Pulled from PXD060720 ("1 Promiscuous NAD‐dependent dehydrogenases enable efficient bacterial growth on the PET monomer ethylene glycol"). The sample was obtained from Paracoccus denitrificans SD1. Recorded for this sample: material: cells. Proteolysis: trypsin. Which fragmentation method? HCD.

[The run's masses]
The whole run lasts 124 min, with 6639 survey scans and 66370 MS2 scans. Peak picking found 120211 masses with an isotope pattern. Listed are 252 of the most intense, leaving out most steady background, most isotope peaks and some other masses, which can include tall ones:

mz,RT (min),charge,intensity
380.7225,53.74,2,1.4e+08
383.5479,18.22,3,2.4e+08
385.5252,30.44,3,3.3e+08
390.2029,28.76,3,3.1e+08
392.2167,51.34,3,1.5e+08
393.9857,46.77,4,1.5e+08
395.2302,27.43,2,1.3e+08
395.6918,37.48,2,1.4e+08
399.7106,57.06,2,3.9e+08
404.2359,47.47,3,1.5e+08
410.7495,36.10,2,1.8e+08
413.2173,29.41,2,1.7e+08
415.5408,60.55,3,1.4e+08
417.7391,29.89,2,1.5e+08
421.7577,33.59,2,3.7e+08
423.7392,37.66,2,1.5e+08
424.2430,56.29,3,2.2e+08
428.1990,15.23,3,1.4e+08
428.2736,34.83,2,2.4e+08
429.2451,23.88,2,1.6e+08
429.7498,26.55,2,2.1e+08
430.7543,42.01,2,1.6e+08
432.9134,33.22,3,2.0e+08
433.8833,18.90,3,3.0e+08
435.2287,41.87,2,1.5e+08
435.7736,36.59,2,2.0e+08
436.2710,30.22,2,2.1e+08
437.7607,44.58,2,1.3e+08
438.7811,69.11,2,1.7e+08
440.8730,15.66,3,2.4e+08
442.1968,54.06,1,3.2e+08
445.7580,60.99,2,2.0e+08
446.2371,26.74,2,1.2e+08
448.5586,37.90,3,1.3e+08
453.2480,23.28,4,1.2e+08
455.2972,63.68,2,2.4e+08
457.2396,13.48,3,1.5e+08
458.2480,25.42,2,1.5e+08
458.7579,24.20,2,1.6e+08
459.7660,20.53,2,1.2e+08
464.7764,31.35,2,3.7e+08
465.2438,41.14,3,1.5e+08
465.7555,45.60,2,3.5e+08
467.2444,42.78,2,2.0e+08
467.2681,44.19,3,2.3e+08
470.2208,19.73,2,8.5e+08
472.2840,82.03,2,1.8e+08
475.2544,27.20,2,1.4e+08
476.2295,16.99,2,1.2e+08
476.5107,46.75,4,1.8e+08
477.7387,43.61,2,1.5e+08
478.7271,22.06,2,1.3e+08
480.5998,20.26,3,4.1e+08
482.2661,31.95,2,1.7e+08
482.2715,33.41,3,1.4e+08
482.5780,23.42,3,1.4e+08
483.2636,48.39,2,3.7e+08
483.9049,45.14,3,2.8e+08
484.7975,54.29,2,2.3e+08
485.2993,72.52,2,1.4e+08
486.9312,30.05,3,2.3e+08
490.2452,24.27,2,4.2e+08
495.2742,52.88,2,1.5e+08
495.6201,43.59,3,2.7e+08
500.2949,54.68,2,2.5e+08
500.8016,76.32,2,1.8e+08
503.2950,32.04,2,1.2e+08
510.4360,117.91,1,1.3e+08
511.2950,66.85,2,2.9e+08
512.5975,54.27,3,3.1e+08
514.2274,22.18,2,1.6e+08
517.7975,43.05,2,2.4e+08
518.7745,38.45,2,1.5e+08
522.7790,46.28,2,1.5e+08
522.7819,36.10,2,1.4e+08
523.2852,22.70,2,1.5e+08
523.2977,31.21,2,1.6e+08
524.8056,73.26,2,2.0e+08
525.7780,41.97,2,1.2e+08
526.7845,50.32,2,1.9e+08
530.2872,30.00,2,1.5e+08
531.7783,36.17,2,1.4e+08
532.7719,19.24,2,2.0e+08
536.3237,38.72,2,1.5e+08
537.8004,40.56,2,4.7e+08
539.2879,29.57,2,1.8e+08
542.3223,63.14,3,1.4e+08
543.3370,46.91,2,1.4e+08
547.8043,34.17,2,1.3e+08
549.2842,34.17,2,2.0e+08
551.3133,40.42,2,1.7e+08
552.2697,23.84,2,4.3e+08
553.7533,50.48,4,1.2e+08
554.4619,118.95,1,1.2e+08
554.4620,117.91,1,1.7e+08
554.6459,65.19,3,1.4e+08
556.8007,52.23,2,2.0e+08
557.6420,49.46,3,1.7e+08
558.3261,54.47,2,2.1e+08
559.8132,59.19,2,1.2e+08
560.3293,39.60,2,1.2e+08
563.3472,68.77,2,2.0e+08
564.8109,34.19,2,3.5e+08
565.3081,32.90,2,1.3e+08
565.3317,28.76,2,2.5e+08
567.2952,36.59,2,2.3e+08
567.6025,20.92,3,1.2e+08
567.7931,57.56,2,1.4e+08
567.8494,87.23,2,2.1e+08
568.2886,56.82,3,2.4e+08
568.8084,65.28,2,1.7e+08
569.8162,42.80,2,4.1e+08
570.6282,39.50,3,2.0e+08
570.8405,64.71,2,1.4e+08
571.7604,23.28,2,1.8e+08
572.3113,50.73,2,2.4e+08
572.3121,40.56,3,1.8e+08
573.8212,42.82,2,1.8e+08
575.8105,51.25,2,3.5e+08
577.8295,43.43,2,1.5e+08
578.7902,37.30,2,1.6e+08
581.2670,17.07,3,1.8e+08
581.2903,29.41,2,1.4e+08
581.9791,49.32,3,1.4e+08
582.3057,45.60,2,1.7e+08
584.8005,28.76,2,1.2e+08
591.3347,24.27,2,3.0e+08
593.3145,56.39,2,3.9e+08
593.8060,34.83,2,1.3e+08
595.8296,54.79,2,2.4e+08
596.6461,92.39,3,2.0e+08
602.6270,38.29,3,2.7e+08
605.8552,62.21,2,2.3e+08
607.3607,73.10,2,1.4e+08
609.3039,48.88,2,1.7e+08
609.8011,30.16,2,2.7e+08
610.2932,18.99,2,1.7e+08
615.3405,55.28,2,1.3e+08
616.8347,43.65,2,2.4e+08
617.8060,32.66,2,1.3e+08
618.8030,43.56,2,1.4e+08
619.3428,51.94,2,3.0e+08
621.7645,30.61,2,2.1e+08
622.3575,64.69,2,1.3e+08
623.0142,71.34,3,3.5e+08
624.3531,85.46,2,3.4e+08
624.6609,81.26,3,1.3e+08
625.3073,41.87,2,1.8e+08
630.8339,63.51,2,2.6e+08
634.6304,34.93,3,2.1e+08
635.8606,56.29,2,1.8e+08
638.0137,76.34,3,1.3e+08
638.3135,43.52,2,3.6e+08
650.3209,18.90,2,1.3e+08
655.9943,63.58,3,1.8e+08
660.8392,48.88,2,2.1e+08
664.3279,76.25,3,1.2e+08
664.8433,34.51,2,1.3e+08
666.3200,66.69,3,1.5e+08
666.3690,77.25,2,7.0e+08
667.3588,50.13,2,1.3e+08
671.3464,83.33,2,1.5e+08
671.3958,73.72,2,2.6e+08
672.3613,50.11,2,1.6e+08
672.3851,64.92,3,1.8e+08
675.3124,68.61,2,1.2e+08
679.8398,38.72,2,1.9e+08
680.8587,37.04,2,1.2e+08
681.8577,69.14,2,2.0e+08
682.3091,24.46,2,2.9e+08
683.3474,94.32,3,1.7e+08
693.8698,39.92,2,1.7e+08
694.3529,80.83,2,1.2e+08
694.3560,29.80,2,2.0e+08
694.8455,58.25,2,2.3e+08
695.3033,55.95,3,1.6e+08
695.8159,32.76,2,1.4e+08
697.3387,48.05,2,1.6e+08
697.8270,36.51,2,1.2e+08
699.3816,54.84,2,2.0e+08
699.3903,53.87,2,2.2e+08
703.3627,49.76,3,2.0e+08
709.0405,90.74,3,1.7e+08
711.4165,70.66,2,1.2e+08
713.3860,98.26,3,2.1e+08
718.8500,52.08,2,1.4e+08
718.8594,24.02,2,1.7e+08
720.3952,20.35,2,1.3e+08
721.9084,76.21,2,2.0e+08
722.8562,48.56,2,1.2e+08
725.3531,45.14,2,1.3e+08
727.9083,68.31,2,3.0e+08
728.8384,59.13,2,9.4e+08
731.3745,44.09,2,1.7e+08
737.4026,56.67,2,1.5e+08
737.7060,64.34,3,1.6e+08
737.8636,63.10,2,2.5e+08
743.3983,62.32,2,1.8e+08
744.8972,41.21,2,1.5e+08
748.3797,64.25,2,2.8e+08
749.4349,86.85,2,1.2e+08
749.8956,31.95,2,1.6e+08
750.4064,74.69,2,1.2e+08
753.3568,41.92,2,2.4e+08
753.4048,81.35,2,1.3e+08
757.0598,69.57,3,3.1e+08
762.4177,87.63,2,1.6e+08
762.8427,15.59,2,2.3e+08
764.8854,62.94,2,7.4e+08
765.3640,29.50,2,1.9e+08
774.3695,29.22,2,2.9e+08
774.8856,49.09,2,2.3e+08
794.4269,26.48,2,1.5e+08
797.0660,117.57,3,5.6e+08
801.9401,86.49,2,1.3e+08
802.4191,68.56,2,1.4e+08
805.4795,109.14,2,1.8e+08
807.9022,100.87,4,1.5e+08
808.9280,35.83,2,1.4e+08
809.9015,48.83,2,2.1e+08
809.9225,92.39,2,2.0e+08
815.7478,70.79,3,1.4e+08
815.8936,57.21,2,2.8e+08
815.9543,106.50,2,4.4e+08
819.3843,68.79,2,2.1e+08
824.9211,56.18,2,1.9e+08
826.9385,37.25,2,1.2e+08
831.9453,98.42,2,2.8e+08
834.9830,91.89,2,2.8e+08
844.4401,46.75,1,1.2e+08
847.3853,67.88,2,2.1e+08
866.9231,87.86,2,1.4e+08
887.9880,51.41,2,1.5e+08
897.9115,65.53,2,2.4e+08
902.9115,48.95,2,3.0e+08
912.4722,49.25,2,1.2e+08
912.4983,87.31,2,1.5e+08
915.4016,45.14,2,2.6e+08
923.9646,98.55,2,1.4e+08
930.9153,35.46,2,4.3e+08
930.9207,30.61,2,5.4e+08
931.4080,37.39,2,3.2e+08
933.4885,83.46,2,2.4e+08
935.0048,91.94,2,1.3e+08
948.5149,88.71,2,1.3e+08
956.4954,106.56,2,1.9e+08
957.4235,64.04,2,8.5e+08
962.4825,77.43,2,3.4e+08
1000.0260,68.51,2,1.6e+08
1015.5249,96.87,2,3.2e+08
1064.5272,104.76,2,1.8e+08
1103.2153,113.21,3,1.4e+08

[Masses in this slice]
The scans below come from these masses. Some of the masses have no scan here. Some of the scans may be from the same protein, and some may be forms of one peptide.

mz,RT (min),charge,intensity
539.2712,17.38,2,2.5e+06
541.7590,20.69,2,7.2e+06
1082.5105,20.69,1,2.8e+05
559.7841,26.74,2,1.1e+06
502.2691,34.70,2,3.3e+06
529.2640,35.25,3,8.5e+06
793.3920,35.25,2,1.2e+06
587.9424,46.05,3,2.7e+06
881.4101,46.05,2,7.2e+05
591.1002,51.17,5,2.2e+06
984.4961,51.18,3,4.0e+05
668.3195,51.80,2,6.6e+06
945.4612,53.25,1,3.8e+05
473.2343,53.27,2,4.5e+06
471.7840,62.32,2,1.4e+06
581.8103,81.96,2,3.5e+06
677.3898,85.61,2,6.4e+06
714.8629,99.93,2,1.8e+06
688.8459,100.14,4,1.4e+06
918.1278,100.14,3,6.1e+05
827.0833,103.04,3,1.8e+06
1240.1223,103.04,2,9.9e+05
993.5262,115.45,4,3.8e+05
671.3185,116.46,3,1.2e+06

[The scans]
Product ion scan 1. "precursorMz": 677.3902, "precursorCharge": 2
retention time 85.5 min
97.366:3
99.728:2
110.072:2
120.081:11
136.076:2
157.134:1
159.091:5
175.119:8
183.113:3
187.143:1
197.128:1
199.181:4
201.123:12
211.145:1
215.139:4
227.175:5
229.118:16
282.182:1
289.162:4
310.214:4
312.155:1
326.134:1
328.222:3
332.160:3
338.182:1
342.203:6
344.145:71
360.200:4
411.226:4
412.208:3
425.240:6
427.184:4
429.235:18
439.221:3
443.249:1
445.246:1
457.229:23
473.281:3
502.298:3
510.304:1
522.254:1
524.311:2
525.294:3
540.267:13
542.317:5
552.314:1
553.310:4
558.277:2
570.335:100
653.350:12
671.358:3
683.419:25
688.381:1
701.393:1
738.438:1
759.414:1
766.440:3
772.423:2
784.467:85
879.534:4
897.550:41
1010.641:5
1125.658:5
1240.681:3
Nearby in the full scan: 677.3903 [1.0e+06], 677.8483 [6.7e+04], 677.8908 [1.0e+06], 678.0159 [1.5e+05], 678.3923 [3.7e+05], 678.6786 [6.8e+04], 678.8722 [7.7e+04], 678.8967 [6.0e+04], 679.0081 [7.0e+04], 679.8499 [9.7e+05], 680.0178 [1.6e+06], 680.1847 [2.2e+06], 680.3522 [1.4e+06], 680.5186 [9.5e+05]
Peak annotations: 175.119 y1 +R, 289.162 y3 +GG, 360.200 y4 +A, 473.281 y5 +L, 570.335 y6 +P, 683.419 y7 +I, 784.467 y8 +T, 897.550 y9 +L, 1010.641 y10 +L, 1125.658 y11 +D, 1240.681 y12 +D, 229.118 b2 +LD, 344.145 b3 +D, 457.229 b4 +L, 671.358 b6 +LT, 553.310 y6-17, 879.534 y9-18, 326.134 b3-18, 439.221 b4-18, 653.350 b6-18, 766.440 b7-18, 201.123 a2, 429.235 a4, 187.143 int. LT-28, 197.128 int. LT-18, 199.181 int. LL-28, 211.145 int. IP, 215.139 int. LT, 227.175 int. LL, 282.182 int. PLA, 310.214 int. LLT-18, 328.222 int. LLT, 342.203 int. DLL, 443.249 int. DLLT
Proposed peptides:
#1 LDDLLTIPLAGGR, 99%
Protein: Malate synthase G (glcB, A1B9C3)

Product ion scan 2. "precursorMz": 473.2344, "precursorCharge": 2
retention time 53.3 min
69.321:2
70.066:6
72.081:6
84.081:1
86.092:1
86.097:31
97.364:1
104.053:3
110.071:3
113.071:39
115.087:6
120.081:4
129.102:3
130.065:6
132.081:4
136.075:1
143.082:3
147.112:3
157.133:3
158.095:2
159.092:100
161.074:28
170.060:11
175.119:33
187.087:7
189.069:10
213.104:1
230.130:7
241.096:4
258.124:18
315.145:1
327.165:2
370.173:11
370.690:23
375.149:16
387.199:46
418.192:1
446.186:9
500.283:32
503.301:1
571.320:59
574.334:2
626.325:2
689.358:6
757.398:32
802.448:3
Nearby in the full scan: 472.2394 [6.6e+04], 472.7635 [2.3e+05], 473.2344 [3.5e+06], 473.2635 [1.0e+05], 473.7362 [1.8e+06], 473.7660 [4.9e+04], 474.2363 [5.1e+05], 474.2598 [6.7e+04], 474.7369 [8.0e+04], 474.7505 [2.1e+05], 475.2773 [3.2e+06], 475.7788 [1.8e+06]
Peak annotations: 175.119 y1 +R, 387.199 y3 +PD, 500.283 y4 +I, 571.320 y5 +A, 757.398 y6 +W, 189.069 b2 +GM, 375.149 b3 +W, 446.186 b4 +A, 158.095 y1-17, 370.173 y3-17, 370.690 y6-17^2, 161.074 a2, 418.192 a4, 230.130 int. WA-28, 258.124 int. WA, 70.066 imm(P), 86.097 imm(L/I), 104.053 imm(M), 159.092 imm(W)
Proposed peptides:
#1 GMWAIPDR, 99%
Protein: Malate synthase G (glcB, A1B9C3)

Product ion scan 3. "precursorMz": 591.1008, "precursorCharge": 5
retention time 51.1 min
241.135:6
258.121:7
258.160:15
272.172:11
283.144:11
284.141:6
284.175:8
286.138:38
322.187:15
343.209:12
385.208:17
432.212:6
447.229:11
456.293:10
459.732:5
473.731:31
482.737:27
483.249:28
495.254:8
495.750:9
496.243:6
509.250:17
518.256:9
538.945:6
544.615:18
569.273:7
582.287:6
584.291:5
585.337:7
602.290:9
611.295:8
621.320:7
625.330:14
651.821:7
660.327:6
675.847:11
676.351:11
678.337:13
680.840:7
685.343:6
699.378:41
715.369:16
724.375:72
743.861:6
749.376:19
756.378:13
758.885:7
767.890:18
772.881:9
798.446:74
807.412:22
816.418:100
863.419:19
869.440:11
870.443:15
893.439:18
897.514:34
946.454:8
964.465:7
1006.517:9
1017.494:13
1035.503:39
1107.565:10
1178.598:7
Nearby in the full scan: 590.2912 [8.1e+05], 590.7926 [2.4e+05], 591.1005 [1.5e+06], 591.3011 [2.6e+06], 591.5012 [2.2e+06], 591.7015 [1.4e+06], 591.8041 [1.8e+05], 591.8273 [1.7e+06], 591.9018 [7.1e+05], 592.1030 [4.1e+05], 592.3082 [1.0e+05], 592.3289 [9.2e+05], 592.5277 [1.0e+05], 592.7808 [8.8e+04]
Peak annotations: 284.175 y2 +HK, 447.229 y3 +Y, 584.291 y4 +H, 685.343 y5 +T, 756.378 y6 +A, 893.439 y7 +H, 1006.517 y8 +L, 1107.565 y9 +T, 1178.598 y10 +A, 625.330 y11^2 +A, 675.847 y12^2 +T, 724.375 y13^2 +P, 483.249 y13^3, 767.890 y14^2 +S, 816.418 y15^2 +P, 544.615 y15^3, 322.187 b3 +IAH, 621.320 b6 +PMA, 678.337 b7 +G, 749.376 b8 +A, 863.419 b9 +N, 432.212 b9^2, 964.465 b10 +T, 482.737 b10^2, 1035.503 b11 +A, 518.256 b11^2, 611.295 b12^2 +W, 284.141 y4-17^2, 495.254 y8-17^2, 715.369 y13-18^2, 758.885 y14-18^2, 807.412 y15-18^2, 660.327 b7-18, 946.454 b10-18, 473.731 b10-18^2, 1017.494 b11-18, 509.250 b11-18^2, 602.290 b12-18^2, 651.821 b13-18^2, 743.861 b15-18^2, 676.351 y12^2+i
Proposed peptides:
#1 IAHPMAGANTAWVPSPTAATLHATHYHK, 99%
Protein: Malate synthase G (glcB, A1B9C3)
Looks chimeric with: DGLVVNEIAPR (2+), giving 272.172 y2, 286.138 b3, 343.209 y3, 385.208 b4, 456.293 y4, 585.337 y5, 699.378 y6, 798.446 y7, 897.514 y8

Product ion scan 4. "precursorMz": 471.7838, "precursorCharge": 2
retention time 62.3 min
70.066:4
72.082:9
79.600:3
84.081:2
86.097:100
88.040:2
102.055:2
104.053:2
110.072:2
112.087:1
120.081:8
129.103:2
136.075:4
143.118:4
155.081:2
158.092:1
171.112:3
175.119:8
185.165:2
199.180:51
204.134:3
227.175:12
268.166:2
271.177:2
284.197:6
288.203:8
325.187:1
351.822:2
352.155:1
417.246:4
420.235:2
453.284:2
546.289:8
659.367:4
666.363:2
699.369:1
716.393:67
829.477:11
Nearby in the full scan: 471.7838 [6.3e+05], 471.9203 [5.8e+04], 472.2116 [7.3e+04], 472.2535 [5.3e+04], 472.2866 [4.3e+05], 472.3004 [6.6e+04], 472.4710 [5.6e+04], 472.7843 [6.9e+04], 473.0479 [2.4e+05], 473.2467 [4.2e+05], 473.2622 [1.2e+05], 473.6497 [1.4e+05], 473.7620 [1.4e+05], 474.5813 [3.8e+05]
Peak annotations: 175.119 y1 +R, 288.203 y2 +I, 417.246 y3 +E, 546.289 y4 +E, 659.367 y5 +L, 716.393 y6 +G, 829.477 y7 +L, 227.175 b2 +LL, 284.197 b3 +G, 158.092 y1-17, 271.177 y2-17, 699.369 y6-17, 199.180 a2, 143.118 int. LG-28, 171.112 int. LG, 86.097 imm(L/I), 102.055 imm(E), 112.087 imm(R-17)
Proposed peptides:
#1 LLGLEEIR, 99%
Protein: Glyoxalase/bleomycin resistance protein/dioxygenase (Pden_0935, A1B0K2)

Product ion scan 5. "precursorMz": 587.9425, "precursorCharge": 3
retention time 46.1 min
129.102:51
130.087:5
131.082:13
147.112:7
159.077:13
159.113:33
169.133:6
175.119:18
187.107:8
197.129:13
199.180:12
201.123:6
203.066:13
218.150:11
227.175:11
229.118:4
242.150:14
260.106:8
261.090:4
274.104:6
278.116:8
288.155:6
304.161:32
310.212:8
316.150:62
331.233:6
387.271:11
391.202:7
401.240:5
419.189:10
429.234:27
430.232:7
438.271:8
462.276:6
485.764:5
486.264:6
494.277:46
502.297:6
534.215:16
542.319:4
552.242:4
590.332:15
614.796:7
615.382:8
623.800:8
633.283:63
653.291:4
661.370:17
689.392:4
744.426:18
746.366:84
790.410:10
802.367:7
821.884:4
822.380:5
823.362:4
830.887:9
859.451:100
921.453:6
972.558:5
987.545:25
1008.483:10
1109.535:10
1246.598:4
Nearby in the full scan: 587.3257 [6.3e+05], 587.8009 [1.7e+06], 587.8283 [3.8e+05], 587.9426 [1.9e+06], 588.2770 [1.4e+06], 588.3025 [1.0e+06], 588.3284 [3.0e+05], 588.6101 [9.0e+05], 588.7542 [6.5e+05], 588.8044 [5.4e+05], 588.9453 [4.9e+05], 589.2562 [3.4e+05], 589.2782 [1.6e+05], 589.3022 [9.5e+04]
Peak annotations: 147.112 y1 +K, 218.150 y2 +A, 331.233 y3 +L, 462.276 y4 +M, 590.332 y6 +GA, 661.370 y7 +A, 790.410 y8 +E, 921.453 y9 +M, 1008.483 y10 +S, 1109.535 y11 +T, 1246.598 y12 +H, 623.800 y12^2, 802.367 y15^2 +DEI, 830.887 y16^2 +G, 159.077 b2 +TG, 274.104 b3 +D, 653.291 b6 +EIH, 129.102 y1-18, 130.087 y1-17, 201.123 y2-17, 614.796 y12-18^2, 821.884 y16-18^2, 822.380 y16-17^2, 823.362 b8-18, 131.082 a2
Proposed peptides:
#1 TGDEIHTSMEAGAMLAK, 99%
Protein: Malate synthase G (glcB, A1B9C3)
Looks chimeric with: SDILIVDDER (2+), giving 175.119 y1, 203.066 b2, 304.161 y2, 316.150 b3, 419.189 y3, 429.234 b4, 534.215 y4, 542.319 b5, 633.283 y5, 746.366 y6, 859.451 y7

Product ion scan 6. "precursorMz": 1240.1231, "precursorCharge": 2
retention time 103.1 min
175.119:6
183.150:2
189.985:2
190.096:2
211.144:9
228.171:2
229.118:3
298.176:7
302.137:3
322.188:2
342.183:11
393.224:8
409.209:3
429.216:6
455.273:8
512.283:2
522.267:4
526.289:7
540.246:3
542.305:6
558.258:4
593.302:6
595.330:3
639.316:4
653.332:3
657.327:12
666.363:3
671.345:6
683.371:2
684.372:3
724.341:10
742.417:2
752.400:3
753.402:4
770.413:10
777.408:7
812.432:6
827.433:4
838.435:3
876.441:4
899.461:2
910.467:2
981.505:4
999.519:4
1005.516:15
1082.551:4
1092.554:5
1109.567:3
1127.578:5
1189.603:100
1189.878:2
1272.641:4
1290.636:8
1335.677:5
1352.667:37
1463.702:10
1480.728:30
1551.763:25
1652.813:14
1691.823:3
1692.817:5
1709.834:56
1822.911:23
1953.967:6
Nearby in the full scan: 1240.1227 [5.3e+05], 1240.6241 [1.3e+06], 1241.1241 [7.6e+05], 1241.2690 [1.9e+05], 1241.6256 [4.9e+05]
Peak annotations: 175.119 y1 +R, 322.188 y2 +F, 393.224 y3 +A, 522.267 y4 +E, 593.302 y5 +A, 724.341 y6 +M, 1005.516 y9 +PAI, 1092.554 y10 +S, 1189.603 y11 +P, 1352.667 y12 +Y, 1480.728 y13 +Q, 1551.763 y14 +A, 1652.813 y15 +T, 1709.834 y16 +G, 1822.911 y17 +L, 1953.967 y18 +M, 1082.551 y20^2 +PL, 229.118 b2 +VE, 526.289 b5 +SPL, 657.327 b6 +M, 770.413 b7 +L, 827.433 b8 +G, 999.519 b10 +TA, 1127.578 b11 +Q, 1290.636 b12 +Y, 1463.702 y13-17, 1691.823 y16-18, 1692.817 y16-17, 639.316 b6-18, 752.400 b7-18, 910.467 b9-18, 981.505 b10-18, 1109.567 b11-18, 1272.641 b12-18, 742.417 a7, 183.150 int. PL-28, 211.144 int. PL, 298.176 int. SPL, 342.183 int. PLM, 429.216 int. SPLM, 455.273 int. PLML
Proposed peptides:
#1 VESPLMLGTAQYPSPAIMAEAFR, 99%
Protein: Thiazole synthase (thiG, A1AY12)

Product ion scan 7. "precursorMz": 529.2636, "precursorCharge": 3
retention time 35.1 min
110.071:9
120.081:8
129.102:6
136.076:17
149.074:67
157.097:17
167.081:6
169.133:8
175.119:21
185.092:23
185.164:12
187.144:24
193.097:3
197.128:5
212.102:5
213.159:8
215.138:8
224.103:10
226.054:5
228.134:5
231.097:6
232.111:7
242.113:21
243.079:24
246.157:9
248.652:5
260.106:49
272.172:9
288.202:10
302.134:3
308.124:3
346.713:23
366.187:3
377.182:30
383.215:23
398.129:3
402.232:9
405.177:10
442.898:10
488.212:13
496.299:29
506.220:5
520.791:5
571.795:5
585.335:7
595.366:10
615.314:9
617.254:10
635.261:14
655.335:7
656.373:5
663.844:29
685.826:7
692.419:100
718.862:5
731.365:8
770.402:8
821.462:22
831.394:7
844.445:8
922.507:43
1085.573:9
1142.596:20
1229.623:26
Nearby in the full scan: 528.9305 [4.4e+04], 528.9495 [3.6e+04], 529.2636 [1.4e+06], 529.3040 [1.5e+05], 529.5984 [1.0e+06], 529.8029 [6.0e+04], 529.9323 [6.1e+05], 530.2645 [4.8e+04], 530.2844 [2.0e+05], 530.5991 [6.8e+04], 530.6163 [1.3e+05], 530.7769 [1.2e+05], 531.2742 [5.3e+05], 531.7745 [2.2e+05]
Peak annotations: 175.119 y1 +R, 246.157 y2 +A, 383.215 y3 +H, 496.299 y4 +L, 248.652 y4^2, 595.366 y5 +V, 692.419 y6 +P, 346.713 y6^2, 821.462 y7 +E, 922.507 y8 +T, 1085.573 y9 +Y, 1142.596 y10 +G, 571.795 y10^2, 1229.623 y11 +S, 615.314 y11^2, 663.844 y12^2 +P, 442.898 y12^3, 260.106 b2 +MQ, 366.187 y3-17, 402.232 y7-18^2, 655.335 y12-17^2, 718.862 y13-18^2, 243.079 b2-17, 232.111 a2, 157.097 int. PS-28, 167.081 int. PS-18, 169.133 int. PV-28, 185.092 int. PS, 185.164 int. VL-28, 197.128 int. PV, 213.159 int. VL, 224.103 int. PSG-18, 231.097 int. TE, 242.113 int. PSG, 308.124 int. SGY, 405.177 int. PSGY, 506.220 int. PSGYT, 110.071 imm(H), 136.076 imm(Y)
Proposed peptides:
#1 MQPSGYTEPVLHAR, 99%
Protein: Malate synthase G (glcB, A1B9C3)

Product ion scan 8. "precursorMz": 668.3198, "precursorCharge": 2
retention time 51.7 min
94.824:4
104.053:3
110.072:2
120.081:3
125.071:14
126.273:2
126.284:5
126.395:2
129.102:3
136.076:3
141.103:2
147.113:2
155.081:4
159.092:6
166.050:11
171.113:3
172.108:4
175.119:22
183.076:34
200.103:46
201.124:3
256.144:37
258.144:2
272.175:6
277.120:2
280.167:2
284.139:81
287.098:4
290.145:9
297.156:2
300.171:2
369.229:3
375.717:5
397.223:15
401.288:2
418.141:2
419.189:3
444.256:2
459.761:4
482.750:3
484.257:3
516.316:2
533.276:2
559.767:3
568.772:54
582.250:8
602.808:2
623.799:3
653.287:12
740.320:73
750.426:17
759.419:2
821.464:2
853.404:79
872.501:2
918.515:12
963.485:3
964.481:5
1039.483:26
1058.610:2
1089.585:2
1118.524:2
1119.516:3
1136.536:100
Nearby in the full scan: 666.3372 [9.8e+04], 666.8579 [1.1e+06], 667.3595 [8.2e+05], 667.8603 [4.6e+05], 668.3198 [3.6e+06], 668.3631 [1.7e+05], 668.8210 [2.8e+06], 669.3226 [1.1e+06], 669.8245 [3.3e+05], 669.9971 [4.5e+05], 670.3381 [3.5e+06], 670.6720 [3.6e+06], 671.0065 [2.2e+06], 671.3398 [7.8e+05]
Peak annotations: 175.119 y1 +R, 290.145 y2 +D, 419.189 y3 +E, 582.250 y4 +Y, 653.287 y5 +A, 740.320 y6 +S, 853.404 y7 +I, 1039.483 y8 +W, 1136.536 y9 +P, 568.772 y9^2, 200.103 b2 +AQ, 297.156 b3 +P, 1118.524 y9-18, 1119.516 y9-17, 559.767 y9-18^2, 623.799 y10-18^2, 183.076 b2-17, 172.108 a2, 201.124 int. IS, 256.144 int. PW-28, 272.175 int. WI-28, 284.139 int. PW, 300.171 int. WI, 397.223 int. PWI, 484.257 int. PWIS, 136.076 imm(Y), 159.092 imm(W)
Proposed peptides:
#1 AQPWISAYEDR, 99%
Protein: Malate synthase G (glcB, A1B9C3)

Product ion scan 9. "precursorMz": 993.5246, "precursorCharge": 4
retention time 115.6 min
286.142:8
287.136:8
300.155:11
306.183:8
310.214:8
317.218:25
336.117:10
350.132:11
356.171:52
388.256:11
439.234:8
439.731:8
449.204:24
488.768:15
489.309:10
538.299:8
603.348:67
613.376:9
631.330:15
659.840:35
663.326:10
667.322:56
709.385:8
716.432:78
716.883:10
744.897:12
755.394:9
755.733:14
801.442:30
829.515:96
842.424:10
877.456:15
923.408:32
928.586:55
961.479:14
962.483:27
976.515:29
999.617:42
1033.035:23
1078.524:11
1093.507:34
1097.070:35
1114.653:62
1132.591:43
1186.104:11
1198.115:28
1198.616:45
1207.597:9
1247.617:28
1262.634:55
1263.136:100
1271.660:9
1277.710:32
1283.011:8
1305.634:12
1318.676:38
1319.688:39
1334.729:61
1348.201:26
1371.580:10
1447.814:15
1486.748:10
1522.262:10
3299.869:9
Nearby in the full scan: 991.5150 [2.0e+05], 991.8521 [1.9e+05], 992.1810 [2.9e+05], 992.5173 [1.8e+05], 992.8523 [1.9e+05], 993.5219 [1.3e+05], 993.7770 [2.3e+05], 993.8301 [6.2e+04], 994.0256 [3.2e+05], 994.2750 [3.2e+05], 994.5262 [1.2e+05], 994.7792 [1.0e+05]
Peak annotations: 317.218 y3 +VAK, 388.256 y4 +A, 489.309 y5 +T, 603.348 y6 +N, 716.432 y7 +L, 829.515 y8 +L, 928.586 y9 +V, 999.617 y10 +A, 1114.653 y11 +D, 1277.710 y12 +Y, 1334.729 y13 +G, 1447.814 y14 +L, 356.171 b3 +AHF, 667.322 b6 +PDV, 877.456 b8 +PL, 439.234 b8^2, 976.515 b9 +V, 488.768 b9^2, 538.299 b10^2 +V, 631.330 b12^2 +DA, 1318.676 b13 +G, 659.840 b13^2, 744.897 b15^2 +IG, 801.442 b16^2 +L, 1033.035 b21^2, 1097.070 b22^2 +Q, 1132.591 b23^2 +A, 755.394 b23^3, 1198.115 b24^2 +M, 1262.634 b25^2 +E, 1486.748 b29^2, 1522.262 b30^2 +A, 286.142 int. VDA, 287.136 int. NTA, 300.155 int. ELG, 310.214 int. VPL, 336.117 int. GYD, 350.132 int. YDA, 449.204 int. LGYD, 755.733 b23^3+i, 1198.616 b24^2+i, 1263.136 b25^2+i, 1319.688 b13+i
Proposed peptides:
#1 AHFPDVPLVVDAGIGLPSHAAQAMELGYDAVLLNTAVAK, 99%
Protein: Thiazole synthase (thiG, A1AY12)

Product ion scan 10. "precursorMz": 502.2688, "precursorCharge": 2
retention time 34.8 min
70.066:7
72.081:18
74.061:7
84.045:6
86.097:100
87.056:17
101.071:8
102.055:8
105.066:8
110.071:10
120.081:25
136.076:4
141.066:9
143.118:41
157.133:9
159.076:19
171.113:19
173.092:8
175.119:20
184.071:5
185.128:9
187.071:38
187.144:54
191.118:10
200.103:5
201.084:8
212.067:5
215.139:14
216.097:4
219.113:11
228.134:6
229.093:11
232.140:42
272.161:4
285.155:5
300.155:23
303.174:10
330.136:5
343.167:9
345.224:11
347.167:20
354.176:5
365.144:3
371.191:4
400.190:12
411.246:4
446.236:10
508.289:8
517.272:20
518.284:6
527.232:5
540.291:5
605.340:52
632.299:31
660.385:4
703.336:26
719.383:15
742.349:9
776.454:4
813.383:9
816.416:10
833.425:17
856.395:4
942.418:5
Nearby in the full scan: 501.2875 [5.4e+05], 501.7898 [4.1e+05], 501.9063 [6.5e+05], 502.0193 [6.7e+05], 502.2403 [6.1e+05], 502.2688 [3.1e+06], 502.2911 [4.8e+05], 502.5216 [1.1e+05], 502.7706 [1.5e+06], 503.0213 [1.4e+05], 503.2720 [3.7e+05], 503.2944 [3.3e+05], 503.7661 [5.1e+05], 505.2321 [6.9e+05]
Peak annotations: 175.119 y1 +R, 345.224 y3 +GL, 508.289 y4 +Y, 605.340 y5 +P, 303.174 y5^2, 719.383 y6 +N, 833.425 y7 +N, 171.113 b2 +GL, 285.155 b3 +N, 143.118 a2, 70.066 imm(P), 86.097 imm(L/I), 87.056 imm(N), 136.076 imm(Y)
Proposed peptides:
#1 GLNNPYGLR, 99%
Protein: Thiazole synthase (thiG, A1AY12)

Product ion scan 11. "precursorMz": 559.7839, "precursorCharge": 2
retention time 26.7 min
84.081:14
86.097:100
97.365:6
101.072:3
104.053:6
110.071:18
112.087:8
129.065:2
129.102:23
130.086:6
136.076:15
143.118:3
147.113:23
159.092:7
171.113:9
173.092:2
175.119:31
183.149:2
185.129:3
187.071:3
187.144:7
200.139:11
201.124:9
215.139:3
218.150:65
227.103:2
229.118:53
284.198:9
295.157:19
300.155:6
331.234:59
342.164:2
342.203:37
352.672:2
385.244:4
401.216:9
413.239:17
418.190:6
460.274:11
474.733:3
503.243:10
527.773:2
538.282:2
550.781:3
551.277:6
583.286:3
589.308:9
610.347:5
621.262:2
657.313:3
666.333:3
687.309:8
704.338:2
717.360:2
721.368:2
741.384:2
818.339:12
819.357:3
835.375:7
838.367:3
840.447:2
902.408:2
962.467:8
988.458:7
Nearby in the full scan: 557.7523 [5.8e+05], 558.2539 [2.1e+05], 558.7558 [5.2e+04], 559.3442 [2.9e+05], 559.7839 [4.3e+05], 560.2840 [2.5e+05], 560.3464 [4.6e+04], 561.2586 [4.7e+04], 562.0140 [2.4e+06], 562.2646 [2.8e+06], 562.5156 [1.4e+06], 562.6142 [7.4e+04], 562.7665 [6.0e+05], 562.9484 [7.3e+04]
Peak annotations: 175.119 y1 +R, 589.308 y4 +EER, 295.157 y4^2, 704.338 y5 +D, 352.672 y5^2, 835.375 y6 +M, 418.190 y6^2, 474.733 y7^2 +I, 503.243 y8^2 +G, 171.113 b2 +LG, 284.198 b3 +I, 687.309 y5-17, 818.339 y6-17, 988.458 y8-17, 143.118 a2, 550.781 precursor-18^2, 551.277 precursor-17^2, 86.097 imm(L/I), 104.053 imm(M), 112.087 imm(R-17)
Proposed peptides:
#1 LGIMDEERR, 98%
Protein: Malate synthase G (glcB, A1B9C3)

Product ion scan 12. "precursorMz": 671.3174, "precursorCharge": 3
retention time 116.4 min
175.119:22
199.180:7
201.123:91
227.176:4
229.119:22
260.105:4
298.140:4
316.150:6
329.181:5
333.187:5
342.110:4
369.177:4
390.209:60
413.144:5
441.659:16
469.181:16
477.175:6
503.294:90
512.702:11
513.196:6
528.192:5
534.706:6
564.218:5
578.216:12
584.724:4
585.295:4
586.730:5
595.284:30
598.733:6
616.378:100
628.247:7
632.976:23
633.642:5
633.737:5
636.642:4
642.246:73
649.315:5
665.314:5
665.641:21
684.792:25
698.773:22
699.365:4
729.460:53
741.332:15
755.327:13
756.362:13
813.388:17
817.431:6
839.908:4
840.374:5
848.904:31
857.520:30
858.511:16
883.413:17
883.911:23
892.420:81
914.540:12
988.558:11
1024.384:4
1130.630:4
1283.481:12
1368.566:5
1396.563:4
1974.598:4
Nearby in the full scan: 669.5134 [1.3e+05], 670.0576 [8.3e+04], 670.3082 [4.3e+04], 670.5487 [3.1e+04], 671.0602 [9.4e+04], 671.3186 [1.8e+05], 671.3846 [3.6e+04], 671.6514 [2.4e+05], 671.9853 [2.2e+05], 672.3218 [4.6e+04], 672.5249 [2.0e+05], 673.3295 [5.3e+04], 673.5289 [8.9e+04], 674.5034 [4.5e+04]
Peak annotations: -
Proposed peptides: unknown

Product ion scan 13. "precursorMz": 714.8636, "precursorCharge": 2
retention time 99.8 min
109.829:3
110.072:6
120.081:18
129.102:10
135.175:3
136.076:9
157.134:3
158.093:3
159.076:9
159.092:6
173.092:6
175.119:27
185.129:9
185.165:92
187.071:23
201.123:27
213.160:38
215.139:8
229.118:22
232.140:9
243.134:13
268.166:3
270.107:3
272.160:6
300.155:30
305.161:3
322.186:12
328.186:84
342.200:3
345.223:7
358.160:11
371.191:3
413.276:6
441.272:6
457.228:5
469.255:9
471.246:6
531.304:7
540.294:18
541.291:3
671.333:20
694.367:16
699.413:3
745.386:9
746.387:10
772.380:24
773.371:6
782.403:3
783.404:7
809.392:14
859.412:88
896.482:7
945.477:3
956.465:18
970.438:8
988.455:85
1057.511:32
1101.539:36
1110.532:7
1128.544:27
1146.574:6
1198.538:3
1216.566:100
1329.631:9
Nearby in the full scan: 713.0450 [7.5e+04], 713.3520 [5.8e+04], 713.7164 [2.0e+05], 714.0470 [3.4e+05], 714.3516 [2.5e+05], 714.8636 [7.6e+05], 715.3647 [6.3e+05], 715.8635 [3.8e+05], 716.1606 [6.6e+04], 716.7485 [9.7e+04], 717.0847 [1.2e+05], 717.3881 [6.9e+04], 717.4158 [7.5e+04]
Peak annotations: 175.119 y1 +R, 322.186 y2 +F, 469.255 y3 +F, 540.294 y4 +A, 671.333 y5 +M, 772.380 y6 +T, 859.412 y7 +S, 988.455 y8 +E, 1101.539 y9 +L, 1216.566 y10 +D, 213.160 b2 +VL, 328.186 b3 +D, 441.272 b4 +L, 158.093 y1-17, 305.161 y2-17, 970.438 y8-18, 185.165 a2, 413.276 a4, 201.123 int. LD-28, 215.139 int. LE-28, 229.118 int. LD, 243.134 int. LE, 342.200 int. LDL, 358.160 int. DLE, 471.246 int. LDLE, 120.081 imm(F)
Proposed peptides:
#1 VLDLESTMAFFR, 99%
Protein: Glyoxalase/bleomycin resistance protein/dioxygenase (Pden_0935, A1B0K2)

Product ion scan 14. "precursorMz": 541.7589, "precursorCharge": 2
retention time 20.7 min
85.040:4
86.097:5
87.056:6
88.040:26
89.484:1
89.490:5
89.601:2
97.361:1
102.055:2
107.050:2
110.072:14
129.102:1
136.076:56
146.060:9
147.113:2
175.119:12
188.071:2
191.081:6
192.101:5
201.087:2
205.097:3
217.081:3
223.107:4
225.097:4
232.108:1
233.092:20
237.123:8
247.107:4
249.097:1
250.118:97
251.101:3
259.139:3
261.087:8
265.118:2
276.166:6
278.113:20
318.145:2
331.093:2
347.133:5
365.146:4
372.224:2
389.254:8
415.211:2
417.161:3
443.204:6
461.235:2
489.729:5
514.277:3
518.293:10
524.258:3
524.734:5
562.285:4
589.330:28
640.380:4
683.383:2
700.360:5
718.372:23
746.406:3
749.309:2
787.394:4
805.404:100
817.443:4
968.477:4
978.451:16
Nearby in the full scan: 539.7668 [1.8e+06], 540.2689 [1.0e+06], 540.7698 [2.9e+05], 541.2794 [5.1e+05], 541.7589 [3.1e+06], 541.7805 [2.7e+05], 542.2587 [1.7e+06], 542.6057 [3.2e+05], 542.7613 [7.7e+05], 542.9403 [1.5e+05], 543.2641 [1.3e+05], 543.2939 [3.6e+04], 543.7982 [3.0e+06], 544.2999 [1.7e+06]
Peak annotations: 175.119 y1 +R, 276.166 y2 +T, 389.254 y3 +I, 518.293 y4 +E, 589.330 y5 +A, 718.372 y6 +E, 805.404 y7 +S, 278.113 b2 +NY, 365.146 b3 +S, 259.139 y2-17, 372.224 y3-17, 700.360 y6-18, 787.394 y7-18, 261.087 b2-17, 347.133 b3-18, 87.056 a1, 250.118 a2, 201.087 int. EA, 217.081 int. SE, 223.107 int. YS-28, 233.092 int. YS-18, 251.101 int. YS, 417.161 int. SEAE, 86.097 imm(L/I), 102.055 imm(E), 136.076 imm(Y)
Proposed peptides:
#1 NYSEAEITR, 99%
Protein: Malate synthase G (glcB, A1B9C3)

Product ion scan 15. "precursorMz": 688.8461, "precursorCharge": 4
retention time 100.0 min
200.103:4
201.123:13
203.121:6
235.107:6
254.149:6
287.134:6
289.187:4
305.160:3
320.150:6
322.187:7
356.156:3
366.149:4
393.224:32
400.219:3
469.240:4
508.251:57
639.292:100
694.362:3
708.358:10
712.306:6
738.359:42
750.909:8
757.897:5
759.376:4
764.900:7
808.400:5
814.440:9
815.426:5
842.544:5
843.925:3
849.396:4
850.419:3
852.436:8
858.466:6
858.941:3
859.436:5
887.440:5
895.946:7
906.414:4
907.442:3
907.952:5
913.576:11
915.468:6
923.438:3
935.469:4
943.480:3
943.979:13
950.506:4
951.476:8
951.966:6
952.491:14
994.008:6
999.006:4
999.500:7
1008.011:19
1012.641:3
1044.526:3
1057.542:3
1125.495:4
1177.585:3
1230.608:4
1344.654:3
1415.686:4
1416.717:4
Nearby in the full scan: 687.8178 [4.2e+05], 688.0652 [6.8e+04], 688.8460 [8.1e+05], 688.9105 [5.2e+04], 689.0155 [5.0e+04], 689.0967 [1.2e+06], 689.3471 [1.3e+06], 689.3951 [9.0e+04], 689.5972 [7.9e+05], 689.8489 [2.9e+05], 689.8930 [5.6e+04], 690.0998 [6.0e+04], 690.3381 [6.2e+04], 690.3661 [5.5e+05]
Peak annotations: 322.187 y2 +FR, 393.224 y3 +A, 508.251 y4 +D, 639.292 y5 +M, 320.150 y5^2, 738.359 y6 +V, 923.438 y8 +GQ, 1125.495 y10 +SD, 201.123 b2 +IS, 400.219 b4 +AQ, 708.358 b13^2, 764.900 b14^2 +I, 814.440 b15^2 +V, 915.468 b17^2 +SD, 943.979 b18^2 +G, 1008.011 b19^2 +Q, 1057.542 b20^2 +V, 305.160 y2-17, 849.396 y7-17, 906.414 y8-17, 254.149 b3-18, 469.240 b5-18, 935.469 b18-17^2, 999.006 b19-18^2, 999.500 b19-17^2, 200.103 int. AQ, 287.134 int. SAQ
Proposed peptides:
#1 ISAQSLANWLHHGIVSDGQVMDAFR, 99%
Protein: Malate synthase G (glcB, A1B9C3)

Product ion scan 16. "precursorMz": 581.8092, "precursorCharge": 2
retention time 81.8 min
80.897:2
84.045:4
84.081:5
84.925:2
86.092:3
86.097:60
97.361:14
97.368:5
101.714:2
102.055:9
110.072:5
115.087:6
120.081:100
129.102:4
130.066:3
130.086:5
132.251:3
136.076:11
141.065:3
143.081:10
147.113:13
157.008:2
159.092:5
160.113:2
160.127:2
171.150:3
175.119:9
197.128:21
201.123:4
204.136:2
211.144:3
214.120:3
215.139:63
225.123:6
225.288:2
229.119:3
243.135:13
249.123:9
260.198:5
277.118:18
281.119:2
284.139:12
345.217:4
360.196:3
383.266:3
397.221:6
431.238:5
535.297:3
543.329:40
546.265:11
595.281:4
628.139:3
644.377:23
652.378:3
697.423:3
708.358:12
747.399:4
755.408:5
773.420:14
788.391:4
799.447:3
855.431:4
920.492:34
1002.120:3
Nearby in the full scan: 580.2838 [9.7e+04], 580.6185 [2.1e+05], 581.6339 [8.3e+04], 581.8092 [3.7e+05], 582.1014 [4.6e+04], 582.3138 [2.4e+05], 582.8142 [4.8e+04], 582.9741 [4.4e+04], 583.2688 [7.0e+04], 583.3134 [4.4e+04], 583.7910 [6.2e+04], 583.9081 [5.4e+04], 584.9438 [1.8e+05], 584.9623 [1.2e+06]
Peak annotations: 147.113 y1 +K, 260.198 y2 +L, 543.329 y4 +PW, 644.377 y5 +T, 773.420 y6 +E, 920.492 y7 +F, 243.135 b2 +EL, 129.102 y1-18, 130.086 y1-17, 755.408 y6-18, 225.123 b2-18, 102.055 a1, 215.139 a2, 249.123 int. FE-28, 277.118 int. FE, 284.139 int. PW, 397.221 int. PWL, 84.045 imm(E-18), 84.081 imm(K-17), 86.097 imm(L/I), 120.081 imm(F), 159.092 imm(W)
Proposed peptides:
#1 ELFETPWLK, 99%
Protein: Thiazole synthase (thiG, A1AY12)

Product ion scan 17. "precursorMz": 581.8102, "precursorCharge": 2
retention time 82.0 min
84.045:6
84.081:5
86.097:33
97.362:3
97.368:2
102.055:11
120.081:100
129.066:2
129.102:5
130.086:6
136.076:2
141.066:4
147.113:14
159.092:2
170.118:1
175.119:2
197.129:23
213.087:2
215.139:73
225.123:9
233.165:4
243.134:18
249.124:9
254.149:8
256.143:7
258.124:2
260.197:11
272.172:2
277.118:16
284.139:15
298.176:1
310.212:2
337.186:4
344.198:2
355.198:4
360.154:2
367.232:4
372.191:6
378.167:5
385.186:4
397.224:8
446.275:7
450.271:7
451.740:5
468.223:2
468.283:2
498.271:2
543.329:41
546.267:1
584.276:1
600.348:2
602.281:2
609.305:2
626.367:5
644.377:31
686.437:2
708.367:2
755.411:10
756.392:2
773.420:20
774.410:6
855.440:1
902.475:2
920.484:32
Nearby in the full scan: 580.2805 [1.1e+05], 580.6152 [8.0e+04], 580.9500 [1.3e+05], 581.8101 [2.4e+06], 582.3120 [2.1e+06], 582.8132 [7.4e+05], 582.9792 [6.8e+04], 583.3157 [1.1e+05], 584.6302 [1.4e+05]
The same precursor as scan 16 and at about the same time. Shared peaks include scan 16's b2, y1, y2, y4, y5, y6 and y7.
Peak annotations: 147.113 y1 +K, 260.197 y2 +L, 446.275 y3 +W, 543.329 y4 +P, 644.377 y5 +T, 773.420 y6 +E, 920.484 y7 +F, 243.134 b2 +EL, 129.102 y1-18, 130.086 y1-17, 626.367 y5-18, 755.411 y6-18, 756.392 y6-17, 902.475 y7-18, 451.740 y7-18^2, 225.123 b2-18, 372.191 b3-18, 602.281 b5-18, 102.055 a1, 215.139 a2, 249.124 int. FE-28, 256.143 int. PW-28, 277.118 int. FE, 284.139 int. PW, 360.154 int. FET-18, 378.167 int. FET, 385.186 int. TPW, 397.224 int. PWL, 498.271 int. TPWL, 84.045 imm(E-18), 84.081 imm(K-17), 86.097 imm(L/I), 120.081 imm(F), 159.092 imm(W)
Proposed peptides:
#1 ELFETPWLK, 99%
Protein: Thiazole synthase (thiG, A1AY12)

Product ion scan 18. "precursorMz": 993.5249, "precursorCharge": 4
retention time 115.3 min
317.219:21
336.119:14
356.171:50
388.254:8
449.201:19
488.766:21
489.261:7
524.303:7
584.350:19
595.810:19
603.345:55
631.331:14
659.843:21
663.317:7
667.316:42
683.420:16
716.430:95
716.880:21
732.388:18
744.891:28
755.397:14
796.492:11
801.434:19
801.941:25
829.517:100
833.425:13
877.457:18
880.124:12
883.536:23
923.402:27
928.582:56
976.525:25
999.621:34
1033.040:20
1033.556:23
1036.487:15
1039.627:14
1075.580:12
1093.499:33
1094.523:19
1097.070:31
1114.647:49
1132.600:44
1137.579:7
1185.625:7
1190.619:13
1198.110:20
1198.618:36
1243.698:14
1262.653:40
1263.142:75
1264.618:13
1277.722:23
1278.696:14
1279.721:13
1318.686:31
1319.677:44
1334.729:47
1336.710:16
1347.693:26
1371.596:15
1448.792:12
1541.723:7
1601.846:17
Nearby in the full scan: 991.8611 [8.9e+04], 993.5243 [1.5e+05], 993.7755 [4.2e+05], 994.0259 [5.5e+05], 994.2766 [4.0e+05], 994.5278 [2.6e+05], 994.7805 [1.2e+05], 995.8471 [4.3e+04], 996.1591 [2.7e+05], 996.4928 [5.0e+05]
The same precursor as scan 9 and at about the same time. The peaks in common include that scan's y6, y7, y8, y9, y10, y11, y12 and y13.
Peak annotations: 317.219 y3 +VAK, 388.254 y4 +A, 603.345 y6 +NT, 716.430 y7 +L, 829.517 y8 +L, 928.582 y9 +V, 999.621 y10 +A, 1114.647 y11 +D, 1277.722 y12 +Y, 1334.729 y13 +G, 1185.625 y23^2, 356.171 b3 +AHF, 667.316 b6 +PDV, 877.457 b8 +PL, 976.525 b9 +V, 488.766 b9^2, 1075.580 b10 +V, 1190.619 b11 +D, 595.810 b11^2, 631.331 b12^2 +A, 1318.686 b13 +G, 659.843 b13^2, 744.891 b15^2 +IG, 1601.846 b16 +L, 801.434 b16^2, 1033.040 b21^2, 1097.070 b22^2 +Q, 1132.600 b23^2 +A, 755.397 b23^3, 1198.110 b24^2 +M, 1262.653 b25^2 +E, 1347.693 b27^2 +LG, 336.119 int. GYD, 449.201 int. LGYD, 801.941 b16^2+i, 1198.618 b24^2+i
Proposed peptides:
#1 AHFPDVPLVVDAGIGLPSHAAQAMELGYDAVLLNTAVAK, 99%
Protein: Thiazole synthase (thiG, A1AY12)

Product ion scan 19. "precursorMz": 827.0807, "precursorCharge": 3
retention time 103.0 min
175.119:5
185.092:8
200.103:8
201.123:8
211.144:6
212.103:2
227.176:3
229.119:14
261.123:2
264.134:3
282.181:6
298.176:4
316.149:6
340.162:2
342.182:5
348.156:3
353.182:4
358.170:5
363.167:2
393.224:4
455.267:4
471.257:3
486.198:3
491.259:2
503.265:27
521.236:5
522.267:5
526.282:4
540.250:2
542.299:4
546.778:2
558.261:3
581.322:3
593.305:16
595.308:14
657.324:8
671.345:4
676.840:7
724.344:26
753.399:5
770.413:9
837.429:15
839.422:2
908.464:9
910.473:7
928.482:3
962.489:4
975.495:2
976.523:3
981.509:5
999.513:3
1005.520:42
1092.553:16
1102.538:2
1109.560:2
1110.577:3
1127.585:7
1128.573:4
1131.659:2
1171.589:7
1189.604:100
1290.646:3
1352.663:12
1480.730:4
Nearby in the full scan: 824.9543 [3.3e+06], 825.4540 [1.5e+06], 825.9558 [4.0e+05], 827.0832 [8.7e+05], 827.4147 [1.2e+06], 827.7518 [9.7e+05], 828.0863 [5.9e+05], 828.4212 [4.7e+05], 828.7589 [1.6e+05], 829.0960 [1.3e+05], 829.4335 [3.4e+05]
The same neutral mass as scan 6, at another charge and at about the same time. The peaks in common include that scan's y4, y5, y6, y9, y10, y11, y12 and y13.
Peak annotations: 175.119 y1 +R, 393.224 y3 +AF, 522.267 y4 +E, 593.305 y5 +A, 724.344 y6 +M, 837.429 y7 +I, 908.464 y8 +A, 1005.520 y9 +P, 503.265 y9^2, 1092.553 y10 +S, 546.778 y10^2, 1189.604 y11 +P, 595.308 y11^2, 1352.663 y12 +Y, 676.840 y12^2, 1480.730 y13 +Q, 229.119 b2 +VE, 316.149 b3 +S, 526.282 b5 +PL, 657.324 b6 +M, 770.413 b7 +L, 928.482 b9 +GT, 999.513 b10 +A, 1127.585 b11 +Q, 1290.646 b12 +Y, 1171.589 y11-18, 910.473 b9-18, 981.509 b10-18, 1109.560 b11-18, 201.123 a2, 185.092 int. SP, 200.103 int. AQ, 211.144 int. PL, 261.123 int. YP, 282.181 int. PAI, 298.176 int. SPL, 342.182 int. PLM, 348.156 int. YPS, 353.182 int. PSPA, 358.170 int. GTAQ, 363.167 int. AQY, 455.267 int. PLML
Proposed peptides:
#1 VESPLMLGTAQYPSPAIMAEAFR, 99%
Protein: Thiazole synthase (thiG, A1AY12)

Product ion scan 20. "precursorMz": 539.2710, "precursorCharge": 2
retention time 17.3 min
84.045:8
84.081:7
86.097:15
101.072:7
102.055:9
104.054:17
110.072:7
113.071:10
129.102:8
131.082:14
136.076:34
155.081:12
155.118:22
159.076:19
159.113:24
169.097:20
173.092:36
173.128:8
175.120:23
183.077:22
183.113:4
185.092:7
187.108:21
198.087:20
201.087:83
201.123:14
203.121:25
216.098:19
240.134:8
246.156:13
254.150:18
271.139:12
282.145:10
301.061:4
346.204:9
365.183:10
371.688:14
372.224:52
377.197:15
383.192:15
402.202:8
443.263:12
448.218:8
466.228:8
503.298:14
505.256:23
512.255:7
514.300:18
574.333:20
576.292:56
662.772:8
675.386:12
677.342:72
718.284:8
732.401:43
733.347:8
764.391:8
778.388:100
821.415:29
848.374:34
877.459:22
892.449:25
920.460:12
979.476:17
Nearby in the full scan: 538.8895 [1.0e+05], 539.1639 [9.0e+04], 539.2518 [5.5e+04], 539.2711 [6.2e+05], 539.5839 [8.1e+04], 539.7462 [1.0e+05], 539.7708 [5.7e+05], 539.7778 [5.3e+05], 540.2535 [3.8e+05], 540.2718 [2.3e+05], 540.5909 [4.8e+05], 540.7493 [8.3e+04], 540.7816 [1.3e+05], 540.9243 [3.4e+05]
Peak annotations: 175.120 y1 +R, 246.156 y2 +A, 377.197 y3 +M, 505.256 y4 +Q, 576.292 y5 +A, 677.342 y6 +T, 778.388 y7 +T, 877.459 y8 +V, 201.087 b2 +EA, 183.077 b2-18, 282.145 b3-18, 383.192 b4-18, 102.055 a1, 173.092 a2, 173.128 int. VT-28, 183.113 int. VT-18, 201.123 int. VT, 84.045 imm(E-18), 101.072 imm(Q), 104.054 imm(M)
Proposed peptides:
#1 EAVTTAQMAR, 99%
Protein: Thiazole synthase (thiG, A1AY12)

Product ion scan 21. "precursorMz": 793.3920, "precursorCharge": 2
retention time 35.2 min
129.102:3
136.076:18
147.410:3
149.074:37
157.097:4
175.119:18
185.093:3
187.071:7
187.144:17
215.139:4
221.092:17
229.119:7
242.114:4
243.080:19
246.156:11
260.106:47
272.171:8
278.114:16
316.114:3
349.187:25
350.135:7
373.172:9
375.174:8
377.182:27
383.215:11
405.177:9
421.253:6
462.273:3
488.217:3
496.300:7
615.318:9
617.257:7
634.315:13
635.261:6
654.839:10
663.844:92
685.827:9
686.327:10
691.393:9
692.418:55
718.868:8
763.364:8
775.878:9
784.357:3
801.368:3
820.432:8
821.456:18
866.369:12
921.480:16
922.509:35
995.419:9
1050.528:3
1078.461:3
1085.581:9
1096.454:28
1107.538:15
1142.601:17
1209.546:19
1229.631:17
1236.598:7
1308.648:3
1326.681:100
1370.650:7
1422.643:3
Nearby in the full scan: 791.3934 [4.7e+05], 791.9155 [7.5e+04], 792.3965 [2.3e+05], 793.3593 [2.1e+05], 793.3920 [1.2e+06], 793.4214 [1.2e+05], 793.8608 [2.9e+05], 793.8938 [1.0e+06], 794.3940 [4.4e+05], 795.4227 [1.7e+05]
The same neutral mass as scan 7, in a different charge state and at about the same time. Shared peaks include that scan's y6, y7, y8, y9, y10, y11, y11^2 and y12^2.
Peak annotations: 175.119 y1 +R, 246.156 y2 +A, 383.215 y3 +H, 496.300 y4 +L, 692.418 y6 +PV, 821.456 y7 +E, 922.509 y8 +T, 1085.581 y9 +Y, 1142.601 y10 +G, 1229.631 y11 +S, 615.318 y11^2, 1326.681 y12 +P, 663.844 y12^2, 260.106 b2 +MQ, 654.839 y12-18^2, 718.868 y13-18^2, 243.080 b2-17, 157.097 int. PS-28, 185.093 int. PS, 242.114 int. PSG, 405.177 int. PSGY, 421.253 int. VLHA, 136.076 imm(Y)
Proposed peptides:
#1 MQPSGYTEPVLHAR, 99%
Protein: Malate synthase G (glcB, A1B9C3)
Looks chimeric with: YGEEGETEAQFVAR (2+), giving 221.092 b2, 350.135 b3, 691.393 y6, 820.432 y7, 921.480 y8, 1050.528 y9, 1107.538 y10, 1422.643 y13

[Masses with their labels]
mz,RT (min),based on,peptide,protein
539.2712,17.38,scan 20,EAVTTAQMAR,thiG
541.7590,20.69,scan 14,NYSEAEITR,glcB
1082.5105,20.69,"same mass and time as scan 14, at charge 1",NYSEAEITR,glcB
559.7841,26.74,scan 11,LGIMDEERR,glcB
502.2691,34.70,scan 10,GLNNPYGLR,thiG
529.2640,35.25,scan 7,MQPSGYTEPVLHAR,glcB
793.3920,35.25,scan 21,MQPSGYTEPVLHAR,glcB
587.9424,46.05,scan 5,TGDEIHTSMEAGAMLAK,glcB
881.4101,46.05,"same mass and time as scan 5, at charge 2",TGDEIHTSMEAGAMLAK,glcB
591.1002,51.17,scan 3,IAHPMAGANTAWVPSPTAATLHATHYHK,glcB
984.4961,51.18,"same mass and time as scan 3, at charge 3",IAHPMAGANTAWVPSPTAATLHATHYHK,glcB
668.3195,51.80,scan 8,AQPWISAYEDR,glcB
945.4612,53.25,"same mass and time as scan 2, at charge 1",GMWAIPDR,glcB
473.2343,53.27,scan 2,GMWAIPDR,glcB
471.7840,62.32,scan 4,LLGLEEIR,Glyoxalase/bleomycin resistance protein/dioxygenase (A1B0K2)
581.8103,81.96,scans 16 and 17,ELFETPWLK,thiG
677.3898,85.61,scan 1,LDDLLTIPLAGGR,glcB
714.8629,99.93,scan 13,VLDLESTMAFFR,Glyoxalase/bleomycin resistance protein/dioxygenase (A1B0K2)
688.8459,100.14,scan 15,ISAQSLANWLHHGIVSDGQVMDAFR,glcB
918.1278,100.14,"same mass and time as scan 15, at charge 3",ISAQSLANWLHHGIVSDGQVMDAFR,glcB
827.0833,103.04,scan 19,VESPLMLGTAQYPSPAIMAEAFR,thiG
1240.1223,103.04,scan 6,VESPLMLGTAQYPSPAIMAEAFR,thiG
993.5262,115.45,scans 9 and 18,AHFPDVPLVVDAGIGLPSHAAQAMELGYDAVLLNTAVAK,thiG
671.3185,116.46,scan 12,unassigned,-

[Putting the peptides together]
- Scans 1, 2, 3, 5, 7, 8, 11, 14, 15 and 21: 9 peptides of Malate synthase G (glcB, A1B9C3). These scans cover residues 414-422, 449-465, 470-480, 499-506, 515-542, 561-582, 625-649 and 689-702 of its 715 residues.
- Scans 4 and 13: 2 peptides of Glyoxalase/bleomycin resistance protein/dioxygenase (Pden_0935, A1B0K2). These scans cover residues 12-31 of its 142 residues.
- Scans 6, 9, 10, 16, 17, 18, 19 and 20: 5 peptides of Thiazole synthase (thiG, A1AY12). These scans cover residues 9-31, 75-93, 158-166 and 170-208 of its 254 residues.